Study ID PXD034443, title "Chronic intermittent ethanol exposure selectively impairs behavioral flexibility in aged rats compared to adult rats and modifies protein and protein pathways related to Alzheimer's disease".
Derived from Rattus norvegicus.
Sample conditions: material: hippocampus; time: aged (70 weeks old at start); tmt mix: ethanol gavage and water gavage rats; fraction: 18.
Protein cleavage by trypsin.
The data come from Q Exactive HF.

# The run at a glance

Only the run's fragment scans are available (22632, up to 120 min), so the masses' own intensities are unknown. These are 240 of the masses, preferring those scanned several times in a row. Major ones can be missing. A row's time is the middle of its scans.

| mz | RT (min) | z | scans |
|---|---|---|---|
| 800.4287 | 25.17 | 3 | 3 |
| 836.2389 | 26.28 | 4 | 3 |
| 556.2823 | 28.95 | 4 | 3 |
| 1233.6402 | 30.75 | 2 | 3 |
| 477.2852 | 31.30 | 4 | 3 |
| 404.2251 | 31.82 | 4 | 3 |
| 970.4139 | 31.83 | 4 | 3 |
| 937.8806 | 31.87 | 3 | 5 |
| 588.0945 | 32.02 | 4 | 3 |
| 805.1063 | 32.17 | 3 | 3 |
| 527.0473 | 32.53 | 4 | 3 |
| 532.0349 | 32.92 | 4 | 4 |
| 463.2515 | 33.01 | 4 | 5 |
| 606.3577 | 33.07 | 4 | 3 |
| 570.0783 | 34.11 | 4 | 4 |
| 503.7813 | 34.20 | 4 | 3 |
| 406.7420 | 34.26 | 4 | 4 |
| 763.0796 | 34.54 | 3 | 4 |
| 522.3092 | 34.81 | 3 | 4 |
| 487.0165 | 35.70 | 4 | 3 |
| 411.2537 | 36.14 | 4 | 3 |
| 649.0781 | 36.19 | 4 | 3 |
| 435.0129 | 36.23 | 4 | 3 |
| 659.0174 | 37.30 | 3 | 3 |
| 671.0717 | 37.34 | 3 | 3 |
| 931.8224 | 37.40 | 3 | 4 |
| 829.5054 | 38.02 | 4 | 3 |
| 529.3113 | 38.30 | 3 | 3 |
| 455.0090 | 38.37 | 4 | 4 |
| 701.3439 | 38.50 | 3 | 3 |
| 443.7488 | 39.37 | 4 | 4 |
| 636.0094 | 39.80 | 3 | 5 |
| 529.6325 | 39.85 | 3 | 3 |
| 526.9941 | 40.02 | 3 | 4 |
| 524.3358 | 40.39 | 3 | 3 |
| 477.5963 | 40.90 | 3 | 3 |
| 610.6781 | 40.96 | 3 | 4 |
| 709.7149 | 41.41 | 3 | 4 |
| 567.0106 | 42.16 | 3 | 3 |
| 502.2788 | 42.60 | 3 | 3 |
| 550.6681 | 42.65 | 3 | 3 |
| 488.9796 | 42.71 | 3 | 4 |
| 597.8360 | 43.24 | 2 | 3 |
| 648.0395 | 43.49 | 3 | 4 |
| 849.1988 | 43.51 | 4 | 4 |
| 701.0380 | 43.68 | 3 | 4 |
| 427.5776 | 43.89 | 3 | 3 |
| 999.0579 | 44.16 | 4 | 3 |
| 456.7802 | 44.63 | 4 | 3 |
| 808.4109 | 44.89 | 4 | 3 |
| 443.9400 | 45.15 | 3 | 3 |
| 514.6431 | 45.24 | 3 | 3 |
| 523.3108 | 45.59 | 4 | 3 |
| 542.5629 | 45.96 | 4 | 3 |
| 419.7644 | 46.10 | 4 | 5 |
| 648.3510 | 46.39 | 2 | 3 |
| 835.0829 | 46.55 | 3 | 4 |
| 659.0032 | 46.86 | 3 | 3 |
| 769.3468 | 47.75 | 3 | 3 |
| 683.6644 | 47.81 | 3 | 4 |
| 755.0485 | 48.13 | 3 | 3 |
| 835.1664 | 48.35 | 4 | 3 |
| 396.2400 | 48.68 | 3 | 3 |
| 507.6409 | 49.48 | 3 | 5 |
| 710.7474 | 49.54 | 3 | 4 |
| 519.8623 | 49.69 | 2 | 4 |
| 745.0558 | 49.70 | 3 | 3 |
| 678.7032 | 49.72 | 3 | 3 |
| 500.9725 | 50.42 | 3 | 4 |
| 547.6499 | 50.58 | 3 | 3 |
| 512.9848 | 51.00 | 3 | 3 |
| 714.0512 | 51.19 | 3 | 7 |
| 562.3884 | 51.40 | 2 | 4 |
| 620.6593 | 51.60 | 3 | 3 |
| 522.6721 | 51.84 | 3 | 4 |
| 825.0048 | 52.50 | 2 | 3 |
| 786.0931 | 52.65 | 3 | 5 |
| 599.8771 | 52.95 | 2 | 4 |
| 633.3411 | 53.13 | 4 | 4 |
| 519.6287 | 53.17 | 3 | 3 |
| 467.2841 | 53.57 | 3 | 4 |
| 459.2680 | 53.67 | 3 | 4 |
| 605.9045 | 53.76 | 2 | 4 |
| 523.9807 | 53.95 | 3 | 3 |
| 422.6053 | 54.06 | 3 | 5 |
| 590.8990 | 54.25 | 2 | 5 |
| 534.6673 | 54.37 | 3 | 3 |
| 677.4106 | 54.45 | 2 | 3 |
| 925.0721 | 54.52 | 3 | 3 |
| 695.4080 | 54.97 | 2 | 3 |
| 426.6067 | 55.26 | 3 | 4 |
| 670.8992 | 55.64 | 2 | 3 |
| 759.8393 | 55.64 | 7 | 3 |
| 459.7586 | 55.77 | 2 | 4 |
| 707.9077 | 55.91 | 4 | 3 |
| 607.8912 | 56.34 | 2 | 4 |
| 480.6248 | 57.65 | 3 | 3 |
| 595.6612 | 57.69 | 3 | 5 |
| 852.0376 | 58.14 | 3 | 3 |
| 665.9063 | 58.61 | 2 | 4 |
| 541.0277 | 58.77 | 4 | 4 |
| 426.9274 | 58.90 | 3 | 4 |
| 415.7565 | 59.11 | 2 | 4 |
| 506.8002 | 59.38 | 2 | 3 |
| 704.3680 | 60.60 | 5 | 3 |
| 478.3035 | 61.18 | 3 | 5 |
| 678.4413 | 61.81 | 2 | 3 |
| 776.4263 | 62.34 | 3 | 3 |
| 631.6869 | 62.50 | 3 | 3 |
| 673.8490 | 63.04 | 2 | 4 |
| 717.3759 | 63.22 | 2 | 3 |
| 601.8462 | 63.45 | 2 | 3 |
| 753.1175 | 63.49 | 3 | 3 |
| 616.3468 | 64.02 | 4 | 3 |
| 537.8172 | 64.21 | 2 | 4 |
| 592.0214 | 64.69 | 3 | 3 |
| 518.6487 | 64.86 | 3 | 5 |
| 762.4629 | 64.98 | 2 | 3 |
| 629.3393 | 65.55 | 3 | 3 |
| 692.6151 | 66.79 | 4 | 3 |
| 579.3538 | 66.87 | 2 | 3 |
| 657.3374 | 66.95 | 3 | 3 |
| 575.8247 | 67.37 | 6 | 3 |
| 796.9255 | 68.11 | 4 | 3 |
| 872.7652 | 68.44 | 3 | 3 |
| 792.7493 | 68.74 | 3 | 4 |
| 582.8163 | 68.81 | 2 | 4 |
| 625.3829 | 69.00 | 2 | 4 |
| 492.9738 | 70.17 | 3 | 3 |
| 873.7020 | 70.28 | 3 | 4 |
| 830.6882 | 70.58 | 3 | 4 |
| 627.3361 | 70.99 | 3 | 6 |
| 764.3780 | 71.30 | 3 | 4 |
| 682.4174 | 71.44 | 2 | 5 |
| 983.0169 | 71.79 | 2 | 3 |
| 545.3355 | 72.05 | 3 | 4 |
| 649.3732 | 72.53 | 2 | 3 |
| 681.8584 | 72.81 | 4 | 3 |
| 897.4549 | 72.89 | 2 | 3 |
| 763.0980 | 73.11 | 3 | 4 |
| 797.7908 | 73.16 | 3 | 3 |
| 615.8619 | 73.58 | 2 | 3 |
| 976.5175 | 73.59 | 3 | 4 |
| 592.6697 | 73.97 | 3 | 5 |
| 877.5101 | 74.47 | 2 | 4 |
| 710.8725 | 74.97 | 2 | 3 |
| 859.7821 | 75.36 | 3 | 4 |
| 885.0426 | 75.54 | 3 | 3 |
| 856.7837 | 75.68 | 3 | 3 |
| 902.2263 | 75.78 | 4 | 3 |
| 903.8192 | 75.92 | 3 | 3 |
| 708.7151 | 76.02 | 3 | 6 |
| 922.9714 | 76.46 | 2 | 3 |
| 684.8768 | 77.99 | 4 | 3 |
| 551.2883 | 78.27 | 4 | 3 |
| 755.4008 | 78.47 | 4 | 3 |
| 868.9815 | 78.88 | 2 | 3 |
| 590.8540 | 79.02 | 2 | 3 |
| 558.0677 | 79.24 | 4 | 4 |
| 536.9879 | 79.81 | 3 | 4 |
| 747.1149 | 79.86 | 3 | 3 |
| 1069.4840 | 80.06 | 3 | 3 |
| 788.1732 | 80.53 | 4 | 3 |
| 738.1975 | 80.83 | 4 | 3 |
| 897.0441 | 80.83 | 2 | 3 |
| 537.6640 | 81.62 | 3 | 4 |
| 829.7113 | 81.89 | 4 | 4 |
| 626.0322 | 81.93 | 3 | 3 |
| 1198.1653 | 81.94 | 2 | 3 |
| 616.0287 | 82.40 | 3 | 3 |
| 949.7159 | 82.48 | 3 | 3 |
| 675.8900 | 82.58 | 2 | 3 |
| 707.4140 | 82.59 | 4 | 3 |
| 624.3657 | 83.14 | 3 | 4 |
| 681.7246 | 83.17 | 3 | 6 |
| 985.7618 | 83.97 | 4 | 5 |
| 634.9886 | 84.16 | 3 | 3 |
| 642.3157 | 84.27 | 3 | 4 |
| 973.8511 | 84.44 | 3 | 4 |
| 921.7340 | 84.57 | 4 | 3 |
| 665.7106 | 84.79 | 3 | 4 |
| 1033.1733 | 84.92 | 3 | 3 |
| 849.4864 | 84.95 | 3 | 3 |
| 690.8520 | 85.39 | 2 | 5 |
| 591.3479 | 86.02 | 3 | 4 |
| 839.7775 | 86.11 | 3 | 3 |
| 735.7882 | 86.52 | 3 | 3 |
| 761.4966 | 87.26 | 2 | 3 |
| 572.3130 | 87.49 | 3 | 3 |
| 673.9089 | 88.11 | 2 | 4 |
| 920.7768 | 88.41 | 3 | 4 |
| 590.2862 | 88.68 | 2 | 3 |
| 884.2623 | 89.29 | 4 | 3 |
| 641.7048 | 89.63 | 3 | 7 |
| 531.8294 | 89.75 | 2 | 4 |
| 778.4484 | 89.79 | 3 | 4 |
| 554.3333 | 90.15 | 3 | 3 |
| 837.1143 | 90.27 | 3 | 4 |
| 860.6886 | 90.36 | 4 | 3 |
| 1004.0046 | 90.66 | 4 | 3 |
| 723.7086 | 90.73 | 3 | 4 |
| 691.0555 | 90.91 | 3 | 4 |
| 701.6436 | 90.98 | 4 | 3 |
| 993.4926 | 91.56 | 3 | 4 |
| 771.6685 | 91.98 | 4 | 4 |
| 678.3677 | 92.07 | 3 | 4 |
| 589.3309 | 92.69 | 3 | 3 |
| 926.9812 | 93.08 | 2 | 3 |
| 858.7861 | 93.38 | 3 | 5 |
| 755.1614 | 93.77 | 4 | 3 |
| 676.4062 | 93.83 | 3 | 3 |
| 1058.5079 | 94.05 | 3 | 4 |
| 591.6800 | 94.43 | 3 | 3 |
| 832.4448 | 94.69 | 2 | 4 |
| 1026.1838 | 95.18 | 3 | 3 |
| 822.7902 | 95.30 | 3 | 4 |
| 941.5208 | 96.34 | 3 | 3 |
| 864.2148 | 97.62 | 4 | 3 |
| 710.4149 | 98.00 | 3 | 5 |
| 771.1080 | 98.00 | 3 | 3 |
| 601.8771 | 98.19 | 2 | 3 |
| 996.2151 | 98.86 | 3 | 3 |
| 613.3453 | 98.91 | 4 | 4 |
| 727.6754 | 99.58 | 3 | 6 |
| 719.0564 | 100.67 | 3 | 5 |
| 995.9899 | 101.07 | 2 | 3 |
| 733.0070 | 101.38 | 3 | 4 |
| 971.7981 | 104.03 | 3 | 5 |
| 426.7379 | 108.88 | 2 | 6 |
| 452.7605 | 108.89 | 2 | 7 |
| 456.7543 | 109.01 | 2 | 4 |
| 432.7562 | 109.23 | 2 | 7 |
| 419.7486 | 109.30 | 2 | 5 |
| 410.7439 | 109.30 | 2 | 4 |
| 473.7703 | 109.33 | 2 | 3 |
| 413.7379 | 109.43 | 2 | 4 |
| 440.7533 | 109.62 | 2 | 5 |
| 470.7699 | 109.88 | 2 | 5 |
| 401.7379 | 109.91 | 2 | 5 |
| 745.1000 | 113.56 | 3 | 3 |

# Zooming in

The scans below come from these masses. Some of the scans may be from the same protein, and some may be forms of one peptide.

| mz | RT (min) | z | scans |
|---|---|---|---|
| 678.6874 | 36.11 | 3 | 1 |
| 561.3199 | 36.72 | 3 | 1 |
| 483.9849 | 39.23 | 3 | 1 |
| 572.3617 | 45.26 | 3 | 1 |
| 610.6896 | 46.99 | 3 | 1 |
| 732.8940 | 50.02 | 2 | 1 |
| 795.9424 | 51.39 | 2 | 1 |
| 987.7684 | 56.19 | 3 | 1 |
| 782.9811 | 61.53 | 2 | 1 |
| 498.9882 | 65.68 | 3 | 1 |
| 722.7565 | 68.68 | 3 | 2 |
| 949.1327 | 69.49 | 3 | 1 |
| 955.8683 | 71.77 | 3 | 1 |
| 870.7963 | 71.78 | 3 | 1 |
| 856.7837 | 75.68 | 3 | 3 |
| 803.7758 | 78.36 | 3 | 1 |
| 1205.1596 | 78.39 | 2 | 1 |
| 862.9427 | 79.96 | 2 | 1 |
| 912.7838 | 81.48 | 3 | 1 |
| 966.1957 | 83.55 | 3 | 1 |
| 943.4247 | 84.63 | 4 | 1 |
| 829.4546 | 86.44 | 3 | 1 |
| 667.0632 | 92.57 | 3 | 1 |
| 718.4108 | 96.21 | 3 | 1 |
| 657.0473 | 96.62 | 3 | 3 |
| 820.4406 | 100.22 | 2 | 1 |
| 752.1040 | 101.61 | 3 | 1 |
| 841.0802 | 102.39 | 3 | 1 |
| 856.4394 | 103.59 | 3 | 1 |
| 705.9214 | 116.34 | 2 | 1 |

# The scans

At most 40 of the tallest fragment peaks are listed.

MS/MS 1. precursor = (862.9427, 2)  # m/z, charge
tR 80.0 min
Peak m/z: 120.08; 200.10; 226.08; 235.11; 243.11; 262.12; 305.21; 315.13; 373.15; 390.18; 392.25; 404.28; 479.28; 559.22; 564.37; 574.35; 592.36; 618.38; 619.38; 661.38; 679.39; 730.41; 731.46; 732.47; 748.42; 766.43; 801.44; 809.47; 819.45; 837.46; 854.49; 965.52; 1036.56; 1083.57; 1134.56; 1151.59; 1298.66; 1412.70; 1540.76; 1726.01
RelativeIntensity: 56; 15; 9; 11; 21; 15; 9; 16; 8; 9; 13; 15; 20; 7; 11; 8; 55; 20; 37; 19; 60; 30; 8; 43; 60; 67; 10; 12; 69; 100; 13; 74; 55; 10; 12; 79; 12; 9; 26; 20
Sequences that fit: no confident match

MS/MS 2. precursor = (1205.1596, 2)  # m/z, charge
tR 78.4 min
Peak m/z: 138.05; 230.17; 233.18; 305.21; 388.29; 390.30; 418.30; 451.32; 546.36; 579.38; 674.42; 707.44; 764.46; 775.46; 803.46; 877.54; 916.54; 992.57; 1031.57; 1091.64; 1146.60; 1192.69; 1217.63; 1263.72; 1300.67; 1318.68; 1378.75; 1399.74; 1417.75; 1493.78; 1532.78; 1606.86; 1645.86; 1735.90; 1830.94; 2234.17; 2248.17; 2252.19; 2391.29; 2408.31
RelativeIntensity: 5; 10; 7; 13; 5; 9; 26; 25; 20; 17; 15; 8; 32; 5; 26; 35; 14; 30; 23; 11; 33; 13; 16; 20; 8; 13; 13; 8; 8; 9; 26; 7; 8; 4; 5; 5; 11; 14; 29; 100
Sequences that fit:
  [TMTpro]-LQQELDDATVDLGQQK[TMTpro] (very high)
Protein: Myosin heavy chain 14 (Myh14, A0A8I6A9A3)
Identified fragments:
305.21  cleaved tag
390.30  a1
418.30  b1
451.32  y1
546.36  b2
579.38  y2
674.42  b3
707.44  y3
764.46  y4
775.46  a4
803.46  b4
877.54  y5
916.54  b5
992.57  y6
1031.57  b6
1091.64  y7
1146.60  b7
1192.69  y8
1217.63  b8
1263.72  y9
1300.67  b9-H2O
1318.68  b9
1378.75  y10
1399.74  b10-H2O
1417.75  b10
1493.78  y11
1532.78  b11
1606.86  y12
1645.86  b12
1735.90  y13
1830.94  b14

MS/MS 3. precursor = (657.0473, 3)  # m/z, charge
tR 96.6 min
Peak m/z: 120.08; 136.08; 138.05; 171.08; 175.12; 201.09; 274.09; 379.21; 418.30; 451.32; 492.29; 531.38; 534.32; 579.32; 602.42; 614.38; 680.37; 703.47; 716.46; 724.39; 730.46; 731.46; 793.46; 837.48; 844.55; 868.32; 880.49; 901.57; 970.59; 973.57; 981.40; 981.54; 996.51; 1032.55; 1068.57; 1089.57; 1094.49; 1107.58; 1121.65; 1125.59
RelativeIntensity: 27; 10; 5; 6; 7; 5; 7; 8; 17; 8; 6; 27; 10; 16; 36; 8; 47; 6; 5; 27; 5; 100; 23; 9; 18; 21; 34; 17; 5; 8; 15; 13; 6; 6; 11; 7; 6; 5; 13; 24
Sequences that fit:
  [TMTpro]-LIAELGSTSITSLGFR (very high)
Protein: Protein FAM3C (Fam3c, Q810F4)
Identified fragments:
120.08  immonium F
175.12  y1
201.09  AE internal
379.21  y3
418.30  b1
492.29  y4
531.38  b2
579.32  y5
602.42  b3
680.37  y6
703.47  a4
731.46  b4
793.46  y7
844.55  b5
880.49  y8
901.57  b6
970.59  b7-H2O
981.54  y9
1068.57  y10
1107.58  y11-H2O
1125.59  y11

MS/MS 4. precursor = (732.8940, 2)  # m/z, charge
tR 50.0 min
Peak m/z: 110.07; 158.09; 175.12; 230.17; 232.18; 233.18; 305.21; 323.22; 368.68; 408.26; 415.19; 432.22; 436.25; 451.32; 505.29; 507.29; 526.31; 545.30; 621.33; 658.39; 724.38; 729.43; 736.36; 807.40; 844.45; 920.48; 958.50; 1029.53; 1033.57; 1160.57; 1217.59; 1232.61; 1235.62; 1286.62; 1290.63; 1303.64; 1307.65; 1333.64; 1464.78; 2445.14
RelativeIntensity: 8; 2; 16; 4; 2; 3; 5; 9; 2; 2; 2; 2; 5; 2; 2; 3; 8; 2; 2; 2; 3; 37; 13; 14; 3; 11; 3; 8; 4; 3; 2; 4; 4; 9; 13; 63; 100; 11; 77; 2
Sequences that fit:
  [TMTpro]-MANDAILQER (very high)
Protein: Nuclear receptor coactivator 5 (Ncoa5, A0A8I6AHM9)
Identified fragments:
158.09  y1-NH3
175.12  y1
305.21  cleaved tag
408.26  a1
415.19  y3-NH3
432.22  y3
436.25  b1
507.29  b2
545.30  y4
621.33  b3
658.39  y5
724.38  prec-NH3^2+
729.43  y6
736.36  b4
807.40  b5
844.45  y7
920.48  b6
958.50  y8
1029.53  y9
1033.57  b7
1464.78  prec

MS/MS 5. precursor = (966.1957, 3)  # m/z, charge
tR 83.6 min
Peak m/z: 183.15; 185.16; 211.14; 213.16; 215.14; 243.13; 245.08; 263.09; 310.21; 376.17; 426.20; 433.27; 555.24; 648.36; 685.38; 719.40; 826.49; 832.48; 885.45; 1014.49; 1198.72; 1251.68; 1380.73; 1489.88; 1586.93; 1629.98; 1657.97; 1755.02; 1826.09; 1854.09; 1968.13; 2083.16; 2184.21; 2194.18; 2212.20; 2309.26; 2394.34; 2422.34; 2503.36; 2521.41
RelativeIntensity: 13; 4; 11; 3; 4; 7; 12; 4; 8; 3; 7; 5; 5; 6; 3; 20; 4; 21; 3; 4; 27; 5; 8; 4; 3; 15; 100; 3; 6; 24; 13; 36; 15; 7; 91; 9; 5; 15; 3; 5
Sequences that fit:
  [TMTpro]-QSQALPLRPPPPAPVNDEPIVIED (very high)
Protein: Metastasis-associated protein MTA1 (Mta1, Q62599)
Identified fragments:
183.15  LP-CO internal
185.16  IV-CO internal
211.14  LP internal
213.16  IV internal
215.14  IE-CO internal
243.13  IE internal
245.08  y2-H2O
263.09  y2
310.21  PIV internal
376.17  y3
426.20  PVND internal
433.27  b1
555.24  PVNDE internal
648.36  b3
685.38  y6
719.40  b4
832.48  b5
1198.72  b8
1489.88  b11
1586.93  b12
1629.98  a13
1657.97  b13
1755.02  b14
1826.09  a15
1854.09  b15
1968.13  b16
2083.16  b17
2184.21  a18
2194.18  b18-H2O
2212.20  b18
2309.26  b19
2394.34  a20
2422.34  b20
2521.41  b21

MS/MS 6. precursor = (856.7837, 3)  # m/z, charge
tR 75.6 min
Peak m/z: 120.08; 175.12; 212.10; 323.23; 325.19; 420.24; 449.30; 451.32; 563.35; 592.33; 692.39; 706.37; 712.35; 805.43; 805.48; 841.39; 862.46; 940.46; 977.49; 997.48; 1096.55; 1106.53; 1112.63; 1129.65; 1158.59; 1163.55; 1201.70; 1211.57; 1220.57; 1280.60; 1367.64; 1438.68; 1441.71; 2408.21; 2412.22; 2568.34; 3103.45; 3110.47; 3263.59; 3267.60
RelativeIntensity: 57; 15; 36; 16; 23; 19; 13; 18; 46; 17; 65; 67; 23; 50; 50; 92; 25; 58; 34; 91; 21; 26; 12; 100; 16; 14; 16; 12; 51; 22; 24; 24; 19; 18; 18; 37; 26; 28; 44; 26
Sequences that fit: no reliable match

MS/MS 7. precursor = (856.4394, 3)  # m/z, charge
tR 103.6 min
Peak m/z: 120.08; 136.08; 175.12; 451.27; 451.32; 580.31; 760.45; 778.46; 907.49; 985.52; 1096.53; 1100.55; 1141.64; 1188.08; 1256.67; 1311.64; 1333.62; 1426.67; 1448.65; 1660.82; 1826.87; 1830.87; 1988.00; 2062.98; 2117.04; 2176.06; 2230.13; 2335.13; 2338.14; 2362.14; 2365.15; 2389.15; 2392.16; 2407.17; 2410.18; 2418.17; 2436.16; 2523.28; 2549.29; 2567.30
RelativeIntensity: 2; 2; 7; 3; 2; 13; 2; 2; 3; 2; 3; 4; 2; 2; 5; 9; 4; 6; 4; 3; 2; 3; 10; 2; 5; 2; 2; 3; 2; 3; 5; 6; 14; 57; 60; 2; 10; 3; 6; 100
Sequences that fit:
  [TMTpro]-SIATTLIDDTSSEVLDELYR + a sodium ion in place of a proton (+21.982 Da) (site open) (high)
Protein: Tumor necrosis factor alpha-induced protein 8 (Tnfaip8, D4A9G3)
Identified fragments:
136.08  immonium Y
175.12  y1
451.27  y3
580.31  y4
760.45  b5-H2O
778.46  b5
907.49  y7
1141.64  b8
1256.67  b9
1311.64  y11
1426.67  y12
1660.82  b13
1988.00  b16
2062.98  y18
2117.04  b17
2176.06  y19
2230.13  b18
2567.30  prec

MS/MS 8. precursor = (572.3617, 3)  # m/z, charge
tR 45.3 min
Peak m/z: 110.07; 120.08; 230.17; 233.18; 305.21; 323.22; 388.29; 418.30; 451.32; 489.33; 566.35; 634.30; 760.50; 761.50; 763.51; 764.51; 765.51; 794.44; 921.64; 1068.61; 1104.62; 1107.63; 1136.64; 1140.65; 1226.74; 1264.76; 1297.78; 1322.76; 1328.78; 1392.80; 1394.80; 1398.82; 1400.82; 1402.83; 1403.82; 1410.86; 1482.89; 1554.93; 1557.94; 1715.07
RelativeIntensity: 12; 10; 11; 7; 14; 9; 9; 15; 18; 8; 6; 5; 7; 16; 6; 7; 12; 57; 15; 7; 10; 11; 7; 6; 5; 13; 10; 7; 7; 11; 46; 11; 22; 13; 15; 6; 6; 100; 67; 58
Sequences that fit:
  [TMTpro]-LAK[TMTpro]PMDK[TMTpro] (very high)
Protein: DBIRD complex subunit ZNF326 (Zfp326, A0ABK0LL74)
Identified fragments:
305.21  cleaved tag
418.30  b1
451.32  y1
489.33  b2
566.35  y2
794.44  y4
921.64  b3
1226.74  y5
1264.76  b6
1297.78  y6
1715.07  prec

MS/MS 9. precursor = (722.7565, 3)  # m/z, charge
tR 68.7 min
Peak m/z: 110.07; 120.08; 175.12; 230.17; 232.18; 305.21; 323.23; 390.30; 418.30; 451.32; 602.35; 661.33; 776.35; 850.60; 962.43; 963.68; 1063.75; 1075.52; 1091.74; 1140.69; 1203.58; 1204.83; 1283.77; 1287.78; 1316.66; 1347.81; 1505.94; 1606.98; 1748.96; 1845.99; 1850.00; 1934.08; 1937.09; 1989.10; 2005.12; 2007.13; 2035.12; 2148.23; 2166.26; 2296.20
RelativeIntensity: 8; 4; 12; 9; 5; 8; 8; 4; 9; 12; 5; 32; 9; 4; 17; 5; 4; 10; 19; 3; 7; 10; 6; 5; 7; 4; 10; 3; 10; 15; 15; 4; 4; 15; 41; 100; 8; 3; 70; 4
Sequences that fit:
  [TMTpro]-IK[TMTpro]LQIWDTAGQER (very low)
  [TMTpro]-IK[TMTpro]LQLWDTAGQER (very low)
  [TMTpro]-IK[TMTpro]IQLWDTAGQER (very low)
Leucine and isoleucine cannot be told apart here.
Protein: Ras-related protein Rab-1B (Rab1b, P10536) (or a close relative)
Identified fragments (first sequence):
175.12  y1
305.21  cleaved tag
390.30  a1
418.30  b1
661.33  y6
776.35  y7
850.60  b2
962.43  y8
963.68  b3
1063.75  a4
1075.52  y9
1091.74  b4
1203.58  y10
1204.83  b5
1316.66  y11
1505.94  b7
1606.98  b8
1748.96  y12
2166.26  prec

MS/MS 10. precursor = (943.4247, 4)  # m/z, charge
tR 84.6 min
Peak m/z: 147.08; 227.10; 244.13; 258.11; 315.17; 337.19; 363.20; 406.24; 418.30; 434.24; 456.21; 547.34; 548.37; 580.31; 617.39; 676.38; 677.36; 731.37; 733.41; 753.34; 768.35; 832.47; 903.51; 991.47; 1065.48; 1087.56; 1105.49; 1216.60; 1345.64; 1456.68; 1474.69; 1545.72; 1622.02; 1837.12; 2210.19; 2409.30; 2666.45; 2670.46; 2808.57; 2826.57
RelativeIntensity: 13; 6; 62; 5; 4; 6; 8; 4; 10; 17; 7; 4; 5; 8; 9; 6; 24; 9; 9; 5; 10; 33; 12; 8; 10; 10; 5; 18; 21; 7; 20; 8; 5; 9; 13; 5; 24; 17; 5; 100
Sequences that fit:
  [TMTpro]-LEEGVAS[Phospho]DEEEAEGAEPGSAPTQEPEAPPPAAPQ (high)
Protein: Myosin heavy chain 14 (Myh14, A0A8I6A9A3)
Identified fragments:
147.08  y1
227.10  y2-NH3
244.13  y2
258.11  QE internal
315.17  y3
337.19  PPAA internal
363.20  APPP internal
418.30  b1
434.24  PPPAA internal
456.21  PTQE internal
547.34  b2
580.31  y6
676.38  b3
677.36  y7
731.37  y8-NH3
733.41  b4
832.47  b5
903.51  b6
1087.56  b8-H3PO4
1216.60  b9-H3PO4
1345.64  b10-H3PO4
1474.69  b11-H3PO4
1545.72  b12-H3PO4

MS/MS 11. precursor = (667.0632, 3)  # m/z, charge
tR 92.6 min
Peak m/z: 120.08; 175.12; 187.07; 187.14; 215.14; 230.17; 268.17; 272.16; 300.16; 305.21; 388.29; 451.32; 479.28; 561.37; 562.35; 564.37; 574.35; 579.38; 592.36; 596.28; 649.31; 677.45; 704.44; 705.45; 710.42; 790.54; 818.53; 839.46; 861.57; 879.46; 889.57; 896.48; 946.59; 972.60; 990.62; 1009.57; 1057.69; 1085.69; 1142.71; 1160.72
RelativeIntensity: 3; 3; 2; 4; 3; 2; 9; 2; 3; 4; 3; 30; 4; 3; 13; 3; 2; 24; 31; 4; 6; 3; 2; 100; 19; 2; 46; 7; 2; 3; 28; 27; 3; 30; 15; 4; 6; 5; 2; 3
Sequences that fit:
  [TMTpro]-SSLLLATLGEMQK[TMTpro] (very high)
Protein: ATP-binding cassette sub-family C member 8 (Abcc8, Q09429)
Identified fragments:
187.07  GE internal
187.14  TL-CO internal
215.14  TL internal
272.16  TLG internal
300.16  LGE internal
305.21  cleaved tag
451.32  y1
479.28  b2
561.37  y2-H2O
562.35  y2-NH3
564.37  a3
574.35  b3-H2O
579.38  y2
592.36  b3
677.45  a4
705.45  b4
710.42  y3
790.54  a5
818.53  b5
839.46  y4
861.57  a6
879.46  y5-NH3
889.57  b6
896.48  y5
972.60  b7-H2O
990.62  b7
1009.57  y6
1085.69  b8-H2O
1142.71  b9-H2O
1160.72  b9

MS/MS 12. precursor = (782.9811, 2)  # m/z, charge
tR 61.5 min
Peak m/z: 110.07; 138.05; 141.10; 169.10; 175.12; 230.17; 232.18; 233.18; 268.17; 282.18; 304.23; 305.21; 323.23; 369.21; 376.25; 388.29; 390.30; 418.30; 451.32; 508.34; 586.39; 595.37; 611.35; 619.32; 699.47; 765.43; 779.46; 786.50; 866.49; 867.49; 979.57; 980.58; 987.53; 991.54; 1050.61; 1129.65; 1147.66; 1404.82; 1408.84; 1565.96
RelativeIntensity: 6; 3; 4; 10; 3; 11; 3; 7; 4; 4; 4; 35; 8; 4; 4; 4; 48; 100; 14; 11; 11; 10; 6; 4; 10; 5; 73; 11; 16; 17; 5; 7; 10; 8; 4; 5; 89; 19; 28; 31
Sequences that fit:
  [TMTpro]-IPALSPSSGK[TMTpro] (very high)
Protein: Enhancer trap locus 4 (Etl4, A0A8I6GEH8)
Identified fragments:
141.10  PA-CO internal
169.10  PA internal
282.18  PAL internal
305.21  cleaved tag
369.21  PALS internal
390.30  a1
418.30  b1
451.32  y1
508.34  y2
586.39  b3
595.37  y3
699.47  b4
779.46  y5
786.50  b5
866.49  y6
867.49  y6 iso1
979.57  y7
1050.61  y8
1129.65  y9-H2O
1147.66  y9

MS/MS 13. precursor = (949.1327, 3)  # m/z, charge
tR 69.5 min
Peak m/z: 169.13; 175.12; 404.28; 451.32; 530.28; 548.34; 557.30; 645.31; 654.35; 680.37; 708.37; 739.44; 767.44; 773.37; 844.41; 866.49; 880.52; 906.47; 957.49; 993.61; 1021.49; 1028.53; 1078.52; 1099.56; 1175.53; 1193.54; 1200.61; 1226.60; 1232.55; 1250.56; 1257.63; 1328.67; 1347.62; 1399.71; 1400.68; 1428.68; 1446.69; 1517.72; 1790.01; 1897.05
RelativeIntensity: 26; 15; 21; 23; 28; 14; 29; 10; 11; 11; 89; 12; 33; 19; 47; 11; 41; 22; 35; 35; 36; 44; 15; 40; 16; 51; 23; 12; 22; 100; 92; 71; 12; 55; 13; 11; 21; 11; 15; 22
Sequences that fit:
  [TMTpro]-VGSC[Carbamidomethyl]PTDGDGPVAAGTAALAQDAFHR (very high)
Protein: E3 ubiquitin-protein ligase SH3RF1 (Sh3rf1, Q71F54)
Identified fragments:
175.12  y1
404.28  b1
530.28  y4
548.34  b3
645.31  y5
680.37  a4
708.37  b4
773.37  y6
844.41  y7
906.47  b6
957.49  y8
1021.49  b7
1028.53  y9
1078.52  b8
1099.56  y10
1175.53  b9-H2O
1193.54  b9
1200.61  y11
1232.55  b10-H2O
1250.56  b10
1257.63  y12
1328.67  y13
1347.62  b11
1399.71  y14
1428.68  b12-H2O
1446.69  b12
1517.72  b13

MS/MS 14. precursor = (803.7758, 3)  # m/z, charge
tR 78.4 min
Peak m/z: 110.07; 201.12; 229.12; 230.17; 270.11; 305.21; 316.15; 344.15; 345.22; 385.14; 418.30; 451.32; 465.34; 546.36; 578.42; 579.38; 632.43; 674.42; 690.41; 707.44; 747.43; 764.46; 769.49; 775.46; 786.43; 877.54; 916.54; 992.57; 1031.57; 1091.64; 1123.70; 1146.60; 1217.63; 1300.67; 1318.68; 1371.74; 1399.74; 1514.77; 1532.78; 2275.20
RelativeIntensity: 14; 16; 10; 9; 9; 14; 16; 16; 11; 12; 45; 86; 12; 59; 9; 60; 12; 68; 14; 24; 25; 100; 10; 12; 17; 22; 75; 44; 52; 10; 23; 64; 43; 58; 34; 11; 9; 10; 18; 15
Same neutral mass as scan 2, at another charge and at about the same time. The peaks in common include that scan's b11, y1, y2, y3, y4, y5, y6 and y7.
Sequences that fit:
  [TMTpro]-LQQELDDATVDLGQQK[TMTpro] (very high)
Protein: Myosin heavy chain 14 (Myh14, A0A8I6A9A3)
Identified fragments:
201.12  TV internal
229.12  LD internal
305.21  cleaved tag
316.15  TVD internal
344.15  LDD internal
418.30  b1
451.32  y1
546.36  b2
579.38  y2
674.42  b3
690.41  y3-NH3
707.44  y3
747.43  y4-NH3
764.46  y4
786.43  b4-NH3
877.54  y5
916.54  b5
992.57  y6
1031.57  b6
1091.64  y7
1146.60  b7
1217.63  b8
1300.67  b9-H2O
1318.68  b9
1399.74  b10-H2O
1514.77  b11-H2O
1532.78  b11

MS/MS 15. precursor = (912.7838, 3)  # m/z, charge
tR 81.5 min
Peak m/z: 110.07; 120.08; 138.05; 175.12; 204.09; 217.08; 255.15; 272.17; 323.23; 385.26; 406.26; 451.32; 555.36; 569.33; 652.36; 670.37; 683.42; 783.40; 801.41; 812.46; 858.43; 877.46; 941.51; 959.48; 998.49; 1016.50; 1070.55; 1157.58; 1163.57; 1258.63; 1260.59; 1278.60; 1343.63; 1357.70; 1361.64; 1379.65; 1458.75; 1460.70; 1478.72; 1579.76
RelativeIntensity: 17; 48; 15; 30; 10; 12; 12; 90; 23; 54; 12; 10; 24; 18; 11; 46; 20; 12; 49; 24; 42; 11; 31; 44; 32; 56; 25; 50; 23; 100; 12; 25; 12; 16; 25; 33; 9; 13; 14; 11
Sequences that fit:
  [TMTpro]-TYTMGTGFDTVTSEEEQGIIPR (very high)
Protein: Kinesin-like protein KIF21B (Kif21b, F1M5N7)
Identified fragments:
120.08  immonium F
175.12  y1
217.08  DT internal
255.15  y2-NH3
272.17  y2
385.26  y3
406.26  b1
555.36  y5
569.33  b2
652.36  b3-H2O
670.37  b3
683.42  y6
783.40  b4-H2O
801.41  b4
812.46  y7
858.43  b5
941.51  y8
959.48  b6
998.49  b7-H2O
1016.50  b7
1070.55  y9
1157.58  y10
1163.57  b8
1258.63  y11
1260.59  b9-H2O
1278.60  b9
1357.70  y12
1361.64  b10-H2O
1379.65  b10
1458.75  y13
1460.70  b11-H2O
1478.72  b11
1579.76  b12

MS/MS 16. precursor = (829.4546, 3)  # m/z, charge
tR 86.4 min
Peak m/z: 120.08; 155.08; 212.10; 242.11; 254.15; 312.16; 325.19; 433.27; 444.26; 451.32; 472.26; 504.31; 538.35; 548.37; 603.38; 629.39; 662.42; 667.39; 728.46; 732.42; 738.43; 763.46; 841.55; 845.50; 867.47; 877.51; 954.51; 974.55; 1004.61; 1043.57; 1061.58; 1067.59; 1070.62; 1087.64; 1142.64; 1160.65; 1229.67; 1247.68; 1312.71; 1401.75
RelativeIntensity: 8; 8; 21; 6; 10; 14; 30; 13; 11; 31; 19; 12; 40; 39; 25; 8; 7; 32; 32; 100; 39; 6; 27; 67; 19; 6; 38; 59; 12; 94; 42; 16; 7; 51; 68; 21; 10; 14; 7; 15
Sequences that fit:
  [TMTpro]-AQVELESVSTALSEAESK[TMTpro] (very high)
Protein: Myosin heavy chain 14 (Myh14, A0A8I6A9A3)
Identified fragments:
451.32  y1
504.31  b2
538.35  y2
603.38  b3
667.39  y3
732.42  b4
738.43  y4
845.50  b5
867.47  y5
954.51  y6
974.55  b6
1043.57  b7-H2O
1061.58  b7
1067.59  y7
1142.64  b8-H2O
1160.65  b8
1229.67  b9-H2O
1247.68  b9
1401.75  b11-H2O

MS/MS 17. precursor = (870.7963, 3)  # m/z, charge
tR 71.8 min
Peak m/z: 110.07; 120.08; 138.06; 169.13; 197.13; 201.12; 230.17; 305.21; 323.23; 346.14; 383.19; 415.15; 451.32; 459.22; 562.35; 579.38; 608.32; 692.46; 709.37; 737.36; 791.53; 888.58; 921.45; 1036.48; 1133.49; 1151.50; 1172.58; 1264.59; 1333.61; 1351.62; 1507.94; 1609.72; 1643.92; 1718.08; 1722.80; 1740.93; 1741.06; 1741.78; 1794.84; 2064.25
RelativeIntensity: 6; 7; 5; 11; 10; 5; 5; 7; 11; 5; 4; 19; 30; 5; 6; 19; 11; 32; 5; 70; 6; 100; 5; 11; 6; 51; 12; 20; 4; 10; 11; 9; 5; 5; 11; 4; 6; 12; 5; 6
Sequences that fit:
  [TMTpro]-SSEEPSDDISSGNIPVLQK[TMTpro] (very high)
Protein: E3 ubiquitin-protein ligase MIB1 (Mib1, D3ZUV2)
Identified fragments:
169.13  PV-CO internal
197.13  PV internal
201.12  IS internal
305.21  cleaved tag
346.14  SSGN internal
415.15  PSDD internal
451.32  y1
562.35  y2-NH3
579.38  y2
608.32  b3
692.46  y3
709.37  a4
737.36  b4
791.53  y4
888.58  y5
921.45  b6
1036.48  b7
1133.49  b8-H2O
1151.50  b8
1264.59  b9
1333.61  b10-H2O
1351.62  b10
1609.72  b13
1722.80  b14

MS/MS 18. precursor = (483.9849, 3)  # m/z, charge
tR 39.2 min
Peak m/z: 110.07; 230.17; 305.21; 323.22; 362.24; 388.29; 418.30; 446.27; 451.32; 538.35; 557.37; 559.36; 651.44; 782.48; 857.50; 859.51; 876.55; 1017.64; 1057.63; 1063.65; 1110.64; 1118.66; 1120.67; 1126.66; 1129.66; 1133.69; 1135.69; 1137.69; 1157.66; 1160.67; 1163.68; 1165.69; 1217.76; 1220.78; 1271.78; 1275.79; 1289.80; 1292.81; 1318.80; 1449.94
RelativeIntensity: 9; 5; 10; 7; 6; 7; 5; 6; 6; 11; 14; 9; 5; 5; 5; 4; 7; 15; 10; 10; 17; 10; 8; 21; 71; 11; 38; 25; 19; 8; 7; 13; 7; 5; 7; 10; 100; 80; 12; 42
Sequences that fit:
  [TMTpro]-IRPQLSK[TMTpro] (high)
Protein: Kinesin-like protein KIF21B (Kif21b, F1M5N7)
Identified fragments:
305.21  cleaved tag
418.30  b1
451.32  y1
538.35  y2
557.37  b2-NH3
651.44  y3
782.48  b4-NH3
876.55  y5
1449.94  prec

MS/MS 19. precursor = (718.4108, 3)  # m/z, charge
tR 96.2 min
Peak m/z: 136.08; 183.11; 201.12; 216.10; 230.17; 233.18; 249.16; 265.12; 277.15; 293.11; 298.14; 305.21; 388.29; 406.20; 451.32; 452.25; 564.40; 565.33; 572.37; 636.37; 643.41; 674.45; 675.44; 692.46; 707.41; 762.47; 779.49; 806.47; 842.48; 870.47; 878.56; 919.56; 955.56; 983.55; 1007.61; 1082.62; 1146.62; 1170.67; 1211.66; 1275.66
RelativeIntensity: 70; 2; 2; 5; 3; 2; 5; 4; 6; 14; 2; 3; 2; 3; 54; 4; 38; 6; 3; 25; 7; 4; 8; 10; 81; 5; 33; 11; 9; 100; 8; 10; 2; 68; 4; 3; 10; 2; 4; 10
Sequences that fit:
  [TMTpro]-M[Oxidation]LAAYLYEVSQLK[TMTpro] (very high)
Protein: Cytosolic non-specific dipeptidase (Cndp2, Q6Q0N1)
Identified fragments:
136.08  immonium Y
216.10  SQ internal
249.16  YL-CO internal
265.12  YE-CO internal
277.15  YL internal
293.11  YE internal
305.21  cleaved tag
406.20  LYE internal
451.32  y1
452.25  b1
564.40  y2
565.33  b2
572.37  b3-CH4SO
636.37  b3
643.41  b4-CH4SO
674.45  y3-H2O
675.44  y3-NH3
692.46  y3
707.41  b4
762.47  y4-NH3
779.49  y4
806.47  b5-CH4SO
842.48  a5
870.47  b5
878.56  y5
919.56  b6-CH4SO
955.56  a6
983.55  b6
1007.61  y6
1082.62  b7-CH4SO
1146.62  b7
1170.67  y7
1211.66  b8-CH4SO
1275.66  b8

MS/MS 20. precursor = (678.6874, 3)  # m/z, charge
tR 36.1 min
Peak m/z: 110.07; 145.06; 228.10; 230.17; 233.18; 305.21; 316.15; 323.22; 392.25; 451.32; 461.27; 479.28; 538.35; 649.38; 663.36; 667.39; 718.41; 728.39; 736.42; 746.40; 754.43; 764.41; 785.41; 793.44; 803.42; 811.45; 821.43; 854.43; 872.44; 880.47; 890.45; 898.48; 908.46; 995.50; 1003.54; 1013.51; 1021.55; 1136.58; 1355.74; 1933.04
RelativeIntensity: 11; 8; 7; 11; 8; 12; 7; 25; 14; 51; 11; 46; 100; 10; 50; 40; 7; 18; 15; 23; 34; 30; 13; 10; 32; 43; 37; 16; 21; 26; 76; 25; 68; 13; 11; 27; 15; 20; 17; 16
Sequences that fit:
  [TMTpro]-SSPSTGSLDSGSESK[TMTpro] (very high)
Protein: Arf-GAP with coiled-coil, ANK repeat and PH domain-containing protein 2 (Acap2, Q5FVC7)
Identified fragments:
145.06  GS internal
305.21  cleaved tag
316.15  SLD internal
392.25  b1
451.32  y1
461.27  b2-H2O
479.28  b2
538.35  y2
649.38  y3-H2O
663.36  b4
667.39  y3
736.42  y4-H2O
746.40  b5-H2O
754.43  y4
764.41  b5
793.44  y5-H2O
803.42  b6-H2O
811.45  y5
821.43  b6
880.47  y6-H2O
890.45  b7-H2O
898.48  y6
908.46  b7
995.50  y7-H2O
1003.54  b8-H2O
1013.51  y7
1021.55  b8
1136.58  b9

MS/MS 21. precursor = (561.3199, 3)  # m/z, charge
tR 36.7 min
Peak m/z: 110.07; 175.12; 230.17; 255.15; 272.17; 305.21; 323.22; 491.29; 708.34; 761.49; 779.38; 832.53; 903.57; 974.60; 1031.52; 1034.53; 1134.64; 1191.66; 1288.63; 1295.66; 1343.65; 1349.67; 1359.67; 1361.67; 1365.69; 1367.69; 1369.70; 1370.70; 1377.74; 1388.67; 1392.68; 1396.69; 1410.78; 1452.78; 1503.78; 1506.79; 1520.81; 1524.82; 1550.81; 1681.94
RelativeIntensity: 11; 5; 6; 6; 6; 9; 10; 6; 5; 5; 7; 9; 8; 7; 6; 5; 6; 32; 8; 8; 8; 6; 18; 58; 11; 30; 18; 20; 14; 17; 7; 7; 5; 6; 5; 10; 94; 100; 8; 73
Sequences that fit:
  [TMTpro]-WGC[Carbamidomethyl]AAAGK[TMTpro]PR (very high)
Protein: Contactin-2 (Cntn2, P22063)
Identified fragments:
175.12  y1
255.15  y2-NH3
272.17  y2
305.21  cleaved tag
491.29  b1
708.34  b3
761.49  y4
779.38  b4
832.53  y5
903.57  y6
974.60  y7
1134.64  y8
1191.66  y9
1410.78  b8
1681.94  prec

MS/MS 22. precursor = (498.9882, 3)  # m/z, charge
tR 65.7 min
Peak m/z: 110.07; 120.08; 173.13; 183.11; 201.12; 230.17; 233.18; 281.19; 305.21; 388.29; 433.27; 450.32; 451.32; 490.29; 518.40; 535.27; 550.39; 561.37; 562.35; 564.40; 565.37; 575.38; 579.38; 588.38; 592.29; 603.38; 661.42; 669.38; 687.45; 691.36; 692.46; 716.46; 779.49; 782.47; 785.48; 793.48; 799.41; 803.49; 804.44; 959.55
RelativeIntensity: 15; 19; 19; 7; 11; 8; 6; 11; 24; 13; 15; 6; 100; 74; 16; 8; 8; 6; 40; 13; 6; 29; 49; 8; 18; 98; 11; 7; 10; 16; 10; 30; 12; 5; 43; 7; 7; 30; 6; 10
Sequences that fit:
  [TMTpro]-QGLLSLQK[TMTpro] (very high)
Protein: Gamma-tubulin complex component (Tubgcp2, A6HXD6)
Identified fragments:
173.13  LS-CO internal
183.11  LS-H2O internal
201.12  LS internal
305.21  cleaved tag
433.27  b1
451.32  y1
490.29  b2
561.37  y2-H2O
562.35  y2-NH3
575.38  a3
579.38  y2
603.38  b3
692.46  y3
716.46  b4
779.49  y4
785.48  b5-H2O
803.49  b5

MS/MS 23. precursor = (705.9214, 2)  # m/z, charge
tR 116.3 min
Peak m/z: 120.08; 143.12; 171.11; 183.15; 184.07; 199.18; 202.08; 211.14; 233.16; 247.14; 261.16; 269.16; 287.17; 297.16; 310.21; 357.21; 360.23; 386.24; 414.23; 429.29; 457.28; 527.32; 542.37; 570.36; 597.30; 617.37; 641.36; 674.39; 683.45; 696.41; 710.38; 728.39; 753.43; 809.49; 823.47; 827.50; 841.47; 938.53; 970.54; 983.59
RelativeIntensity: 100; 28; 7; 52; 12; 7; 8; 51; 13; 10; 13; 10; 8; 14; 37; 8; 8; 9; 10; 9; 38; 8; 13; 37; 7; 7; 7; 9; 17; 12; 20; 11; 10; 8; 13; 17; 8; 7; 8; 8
Sequences that fit: unknown

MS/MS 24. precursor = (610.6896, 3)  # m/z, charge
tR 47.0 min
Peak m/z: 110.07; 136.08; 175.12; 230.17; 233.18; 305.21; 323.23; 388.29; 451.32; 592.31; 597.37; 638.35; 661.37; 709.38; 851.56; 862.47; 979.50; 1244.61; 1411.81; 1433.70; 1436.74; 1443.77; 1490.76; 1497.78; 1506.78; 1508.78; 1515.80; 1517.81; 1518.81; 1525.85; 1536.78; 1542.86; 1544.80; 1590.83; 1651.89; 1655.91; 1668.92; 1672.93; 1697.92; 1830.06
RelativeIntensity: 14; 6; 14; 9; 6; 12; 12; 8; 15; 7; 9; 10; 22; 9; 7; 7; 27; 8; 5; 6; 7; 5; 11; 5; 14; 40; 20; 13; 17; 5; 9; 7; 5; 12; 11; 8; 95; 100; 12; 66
Sequences that fit:
  [TMTpro]-NK[TMTpro]PC[Carbamidomethyl]ITYGLR (high)
Protein: Cytosolic non-specific dipeptidase (Cndp2, Q6Q0N1)
Identified fragments:
136.08  immonium Y
175.12  y1
305.21  cleaved tag
592.31  y5-NH3
851.56  b2
979.50  y8
1411.81  y9
1542.86  b8
1830.06  prec

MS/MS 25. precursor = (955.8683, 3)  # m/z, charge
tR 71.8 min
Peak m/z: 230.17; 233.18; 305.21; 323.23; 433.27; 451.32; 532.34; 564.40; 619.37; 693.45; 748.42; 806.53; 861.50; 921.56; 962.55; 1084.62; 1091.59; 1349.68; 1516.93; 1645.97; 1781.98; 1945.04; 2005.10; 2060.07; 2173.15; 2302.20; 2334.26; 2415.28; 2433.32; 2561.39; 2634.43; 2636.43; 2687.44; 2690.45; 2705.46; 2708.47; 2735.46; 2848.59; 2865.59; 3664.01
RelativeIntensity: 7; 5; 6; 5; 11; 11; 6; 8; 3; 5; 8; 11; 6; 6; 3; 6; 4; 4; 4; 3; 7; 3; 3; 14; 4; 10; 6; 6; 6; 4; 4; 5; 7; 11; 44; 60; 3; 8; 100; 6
Sequences that fit:
  [TMTpro]-QVSELTEEEK[TMTpro]YDLELK[TMTpro] (very high)
Protein: Small ribosomal subunit protein uS7m (Mrps7, Q5I0K8)
Identified fragments:
305.21  cleaved tag
433.27  b1
451.32  y1
532.34  b2
564.40  y2
619.37  b3
693.45  y3
748.42  b4
806.53  y4
861.50  b5
921.56  y5
962.55  b6
1084.62  y6
1091.59  b7
1349.68  b9
1516.93  y7
1645.97  y8
1781.98  b10
1945.04  b11
2005.10  y11
2060.07  b12
2173.15  b13
2302.20  b14
2334.26  y14
2415.28  b15
2433.32  y15
2865.59  prec

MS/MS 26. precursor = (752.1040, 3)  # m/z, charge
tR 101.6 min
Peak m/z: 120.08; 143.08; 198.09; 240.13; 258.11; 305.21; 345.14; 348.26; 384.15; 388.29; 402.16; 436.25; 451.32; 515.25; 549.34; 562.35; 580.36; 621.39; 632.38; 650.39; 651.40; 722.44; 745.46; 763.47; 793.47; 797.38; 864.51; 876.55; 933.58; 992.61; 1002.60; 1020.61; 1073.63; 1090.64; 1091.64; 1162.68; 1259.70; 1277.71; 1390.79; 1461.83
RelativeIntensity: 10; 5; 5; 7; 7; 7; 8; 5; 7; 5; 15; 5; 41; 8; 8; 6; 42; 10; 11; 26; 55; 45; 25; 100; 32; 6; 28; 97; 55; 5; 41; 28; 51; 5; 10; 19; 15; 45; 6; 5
Sequences that fit:
  [TMTpro]-MLTLLGSAADIAAAAEK[TMTpro] (very high)
Protein: E3 ubiquitin-protein ligase (Dtx3l, D3Z8X6)
Identified fragments:
143.08  AA internal
258.11  AAD internal
305.21  cleaved tag
345.14  SAAD internal
436.25  b1
451.32  y1
549.34  b2
562.35  y2-H2O
580.36  y2
632.38  b3-H2O
650.39  b3
651.40  y3
722.44  y4
745.46  b4-H2O
763.47  b4
793.47  y5
864.51  y6
876.55  b5
933.58  b6
992.61  a7
1002.60  b7-H2O
1020.61  b7
1073.63  b8-H2O
1091.64  b8
1162.68  b9
1259.70  b10-H2O
1277.71  b10
1390.79  b11
1461.83  b12

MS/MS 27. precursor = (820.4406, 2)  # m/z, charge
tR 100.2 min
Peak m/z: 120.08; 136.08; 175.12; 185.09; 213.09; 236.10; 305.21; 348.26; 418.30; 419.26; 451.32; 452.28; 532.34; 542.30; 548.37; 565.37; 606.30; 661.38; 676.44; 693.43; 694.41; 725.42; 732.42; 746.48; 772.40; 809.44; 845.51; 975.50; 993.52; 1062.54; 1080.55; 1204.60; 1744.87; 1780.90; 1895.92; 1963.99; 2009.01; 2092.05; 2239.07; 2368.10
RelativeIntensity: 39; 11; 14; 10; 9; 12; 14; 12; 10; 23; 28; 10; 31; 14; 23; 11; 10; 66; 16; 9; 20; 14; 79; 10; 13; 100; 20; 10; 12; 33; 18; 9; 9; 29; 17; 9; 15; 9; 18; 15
Sequences that fit:
  [TMTpro]-FLEDPSSVETVI (very high)
Protein: ATP-binding cassette sub-family A member 7 (Abca7, Q7TNJ2)
Identified fragments:
120.08  immonium F
305.21  cleaved tag
452.28  b1
565.37  b2
694.41  b3
809.44  b4
993.52  b6
1062.54  b7-H2O
1080.55  b7

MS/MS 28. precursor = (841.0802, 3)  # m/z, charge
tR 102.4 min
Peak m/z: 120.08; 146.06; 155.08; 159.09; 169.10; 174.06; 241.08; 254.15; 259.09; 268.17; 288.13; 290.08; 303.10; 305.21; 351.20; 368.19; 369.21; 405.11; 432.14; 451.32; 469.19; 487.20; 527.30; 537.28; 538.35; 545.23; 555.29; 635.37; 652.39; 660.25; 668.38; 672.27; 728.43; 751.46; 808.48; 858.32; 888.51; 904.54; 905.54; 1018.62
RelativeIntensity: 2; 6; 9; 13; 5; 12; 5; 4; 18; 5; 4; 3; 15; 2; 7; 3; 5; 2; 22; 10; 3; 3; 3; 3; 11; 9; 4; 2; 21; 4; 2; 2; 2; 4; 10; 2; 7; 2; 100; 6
Sequences that fit:
  [Acetyl]-MEELDC[Carbamidomethyl]EPAVTWIPGVNSK[TMTpro] (very high)
Protein: Nuclear pore complex protein Nup85 (Nup85, Q4QQS8)
Identified fragments:
146.06  a1
155.08  PG internal
159.09  immonium W
169.10  PA internal
174.06  b1
241.08  EE-H2O internal
254.15  PGV internal
259.09  EE internal
268.17  PAV internal
288.13  TW internal
290.08  C[Carbamidomethyl]E internal
303.10  b2
305.21  cleaved tag
368.19  PGVN internal
369.21  PAVT internal
405.11  DC[Carbamidomethyl]E internal
432.14  b3
451.32  y1
487.20  EELD internal
538.35  y2
545.23  b4
555.29  PAVTW internal
635.37  y3-NH3
652.39  y3
660.25  b5
668.38  PAVTWI internal
751.46  y4
808.48  y5
888.51  y6-NH3
905.54  y6
1018.62  y7

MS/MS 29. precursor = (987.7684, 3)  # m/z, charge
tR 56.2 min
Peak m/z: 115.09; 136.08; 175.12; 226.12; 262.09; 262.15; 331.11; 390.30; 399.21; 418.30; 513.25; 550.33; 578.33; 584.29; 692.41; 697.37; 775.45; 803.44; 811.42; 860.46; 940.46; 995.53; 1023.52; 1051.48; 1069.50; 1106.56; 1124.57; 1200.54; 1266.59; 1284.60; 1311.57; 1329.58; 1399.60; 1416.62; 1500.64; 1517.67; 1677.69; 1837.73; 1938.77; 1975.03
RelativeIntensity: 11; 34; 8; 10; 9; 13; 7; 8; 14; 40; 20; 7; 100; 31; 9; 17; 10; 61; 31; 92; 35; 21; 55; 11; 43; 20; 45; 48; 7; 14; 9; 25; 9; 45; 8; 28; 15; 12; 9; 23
Sequences that fit:
  [TMTpro]-IC[Carbamidomethyl]PQGYTC[Carbamidomethyl]C[Carbamidomethyl]TSEMEENLANHSR (very high)
Protein: Glypican-1 (Gpc1, P35053)
Identified fragments:
136.08  immonium Y
175.12  y1
226.12  PQ internal
262.09  TC[Carbamidomethyl] internal
262.15  y2
390.30  a1
399.21  y3
418.30  b1
513.25  y4
550.33  a2
578.33  b2
584.29  y5
697.37  y6
775.45  a4
803.44  b4
811.42  y7
860.46  b5
940.46  y8
995.53  a6
1023.52  b6
1051.48  y9-H2O
1069.50  y9
1106.56  b7-H2O
1124.57  b7
1200.54  y10
1266.59  b8-H2O
1284.60  b8
1311.57  y11-H2O
1329.58  y11
1399.60  y12-NH3
1416.62  y12
1500.64  y13-NH3
1517.67  y13
1677.69  y14
1837.73  y15
1938.77  y16

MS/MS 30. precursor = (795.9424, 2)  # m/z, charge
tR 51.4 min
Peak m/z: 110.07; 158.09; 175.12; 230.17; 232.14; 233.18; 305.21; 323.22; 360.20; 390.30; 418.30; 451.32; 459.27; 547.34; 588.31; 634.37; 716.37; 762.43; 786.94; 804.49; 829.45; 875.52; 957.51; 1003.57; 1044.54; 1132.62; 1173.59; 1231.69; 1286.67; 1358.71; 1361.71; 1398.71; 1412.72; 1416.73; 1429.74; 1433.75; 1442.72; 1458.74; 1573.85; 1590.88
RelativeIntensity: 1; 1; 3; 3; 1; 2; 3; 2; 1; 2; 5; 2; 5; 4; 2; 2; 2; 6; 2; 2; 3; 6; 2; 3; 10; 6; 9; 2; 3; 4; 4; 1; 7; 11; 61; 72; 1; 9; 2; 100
Sequences that fit:
  [TMTpro]-LESQLQEVQGR (very high)
Protein: Myosin heavy chain 14 (Myh14, A0A8I6A9A3)
Identified fragments:
158.09  y1-NH3
175.12  y1
232.14  y2
305.21  cleaved tag
360.20  y3
390.30  a1
418.30  b1
459.27  y4
547.34  b2
588.31  y5
634.37  b3
716.37  y6
762.43  b4
786.94  prec-H2O^2+
829.45  y7
875.52  b5
957.51  y8
1003.57  b6
1044.54  y9
1132.62  b7
1173.59  y10
1231.69  b8
1590.88  prec

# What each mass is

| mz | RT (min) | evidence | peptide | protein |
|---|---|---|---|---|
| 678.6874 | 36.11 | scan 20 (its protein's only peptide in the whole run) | [TMTpro]-SSPSTGSLDSGSESK[TMTpro] | Acap2 (rests on one peptide) |
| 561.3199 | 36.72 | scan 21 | [TMTpro]-WGC[Carbamidomethyl]AAAGK[TMTpro]PR | Cntn2 |
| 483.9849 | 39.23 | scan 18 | [TMTpro]-IRPQLSK[TMTpro] | Kif21b |
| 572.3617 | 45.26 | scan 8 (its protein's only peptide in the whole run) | [TMTpro]-LAK[TMTpro]PMDK[TMTpro] | Zfp326 (rests on one peptide) |
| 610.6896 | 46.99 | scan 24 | [TMTpro]-NK[TMTpro]PC[Carbamidomethyl]ITYGLR | Cndp2 |
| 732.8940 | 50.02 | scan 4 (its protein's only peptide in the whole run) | [TMTpro]-MANDAILQER | Ncoa5 (rests on one peptide) |
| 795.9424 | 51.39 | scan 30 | [TMTpro]-LESQLQEVQGR | Myh14 |
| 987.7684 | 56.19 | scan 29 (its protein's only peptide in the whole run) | [TMTpro]-IC[Carbamidomethyl]PQGYTC[Carbamidomethyl]C[Carbamidomethyl]TSEMEENLANHSR | Gpc1 (rests on one peptide) |
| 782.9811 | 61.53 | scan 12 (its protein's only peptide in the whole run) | [TMTpro]-IPALSPSSGK[TMTpro] | Etl4 (rests on one peptide) |
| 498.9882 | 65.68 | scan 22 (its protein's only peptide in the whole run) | [TMTpro]-QGLLSLQK[TMTpro] | Tubgcp2 (rests on one peptide) |
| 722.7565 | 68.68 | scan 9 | [TMTpro]-IK[TMTpro]LQIWDTAGQER (I or L uncertain) | Rab1b (or a close relative) |
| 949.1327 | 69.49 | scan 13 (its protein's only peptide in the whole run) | [TMTpro]-VGSC[Carbamidomethyl]PTDGDGPVAAGTAALAQDAFHR | Sh3rf1 (rests on one peptide) |
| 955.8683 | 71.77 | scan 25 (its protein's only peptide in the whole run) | [TMTpro]-QVSELTEEEK[TMTpro]YDLELK[TMTpro] | Mrps7 (rests on one peptide) |
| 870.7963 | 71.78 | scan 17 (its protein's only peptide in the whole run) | [TMTpro]-SSEEPSDDISSGNIPVLQK[TMTpro] | Mib1 (rests on one peptide) |
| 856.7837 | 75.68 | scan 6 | unknown | - |
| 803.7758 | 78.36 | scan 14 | [TMTpro]-LQQELDDATVDLGQQK[TMTpro] | Myh14 |
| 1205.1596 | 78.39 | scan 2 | [TMTpro]-LQQELDDATVDLGQQK[TMTpro] | Myh14 |
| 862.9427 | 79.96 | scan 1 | unknown | - |
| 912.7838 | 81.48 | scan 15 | [TMTpro]-TYTMGTGFDTVTSEEEQGIIPR | Kif21b |
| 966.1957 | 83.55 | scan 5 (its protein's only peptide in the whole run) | [TMTpro]-QSQALPLRPPPPAPVNDEPIVIED | Mta1 (rests on one peptide) |
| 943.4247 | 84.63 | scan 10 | [TMTpro]-LEEGVAS[Phospho]DEEEAEGAEPGSAPTQEPEAPPPAAPQ | Myh14 |
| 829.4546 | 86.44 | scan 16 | [TMTpro]-AQVELESVSTALSEAESK[TMTpro] | Myh14 |
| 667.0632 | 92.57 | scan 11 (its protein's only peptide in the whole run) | [TMTpro]-SSLLLATLGEMQK[TMTpro] | Abcc8 (rests on one peptide) |
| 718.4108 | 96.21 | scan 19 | [TMTpro]-M[Oxidation]LAAYLYEVSQLK[TMTpro] | Cndp2 |
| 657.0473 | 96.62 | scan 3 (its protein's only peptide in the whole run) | [TMTpro]-LIAELGSTSITSLGFR | Fam3c (rests on one peptide) |
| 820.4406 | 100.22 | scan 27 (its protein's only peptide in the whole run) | [TMTpro]-FLEDPSSVETVI | Abca7 (rests on one peptide) |
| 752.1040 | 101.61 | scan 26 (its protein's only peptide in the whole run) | [TMTpro]-MLTLLGSAADIAAAAEK[TMTpro] | Dtx3l (rests on one peptide) |
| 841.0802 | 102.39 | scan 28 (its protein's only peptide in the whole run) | [Acetyl]-MEELDC[Carbamidomethyl]EPAVTWIPGVNSK[TMTpro] | Nup85 (rests on one peptide) |
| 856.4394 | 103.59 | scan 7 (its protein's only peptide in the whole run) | [TMTpro]-SIATTLIDDTSSEVLDELYR + a sodium ion in place of a proton (+21.982 Da) (site open) | Tnfaip8 (rests on one peptide) |
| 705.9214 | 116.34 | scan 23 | unknown | - |

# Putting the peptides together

- Scans 2, 10, 14, 16 and 30: 4 peptides of Myosin heavy chain 14 (Myh14, A0A8I6A9A3). These scans cover residues 1319-1329, 1347-1364, 1487-1502 and 2008-2041 of its 2041 residues.
- Scans 15 and 18: 2 peptides of Kinesin-like protein KIF21B (Kif21b, F1M5N7). These scans cover residues 15-21 and 94-115 of its 1634 residues.
- Scans 19 and 24: 2 peptides of Cytosolic non-specific dipeptidase (Cndp2, Q6Q0N1). These scans cover residues 202-211 and 462-474 of its 475 residues.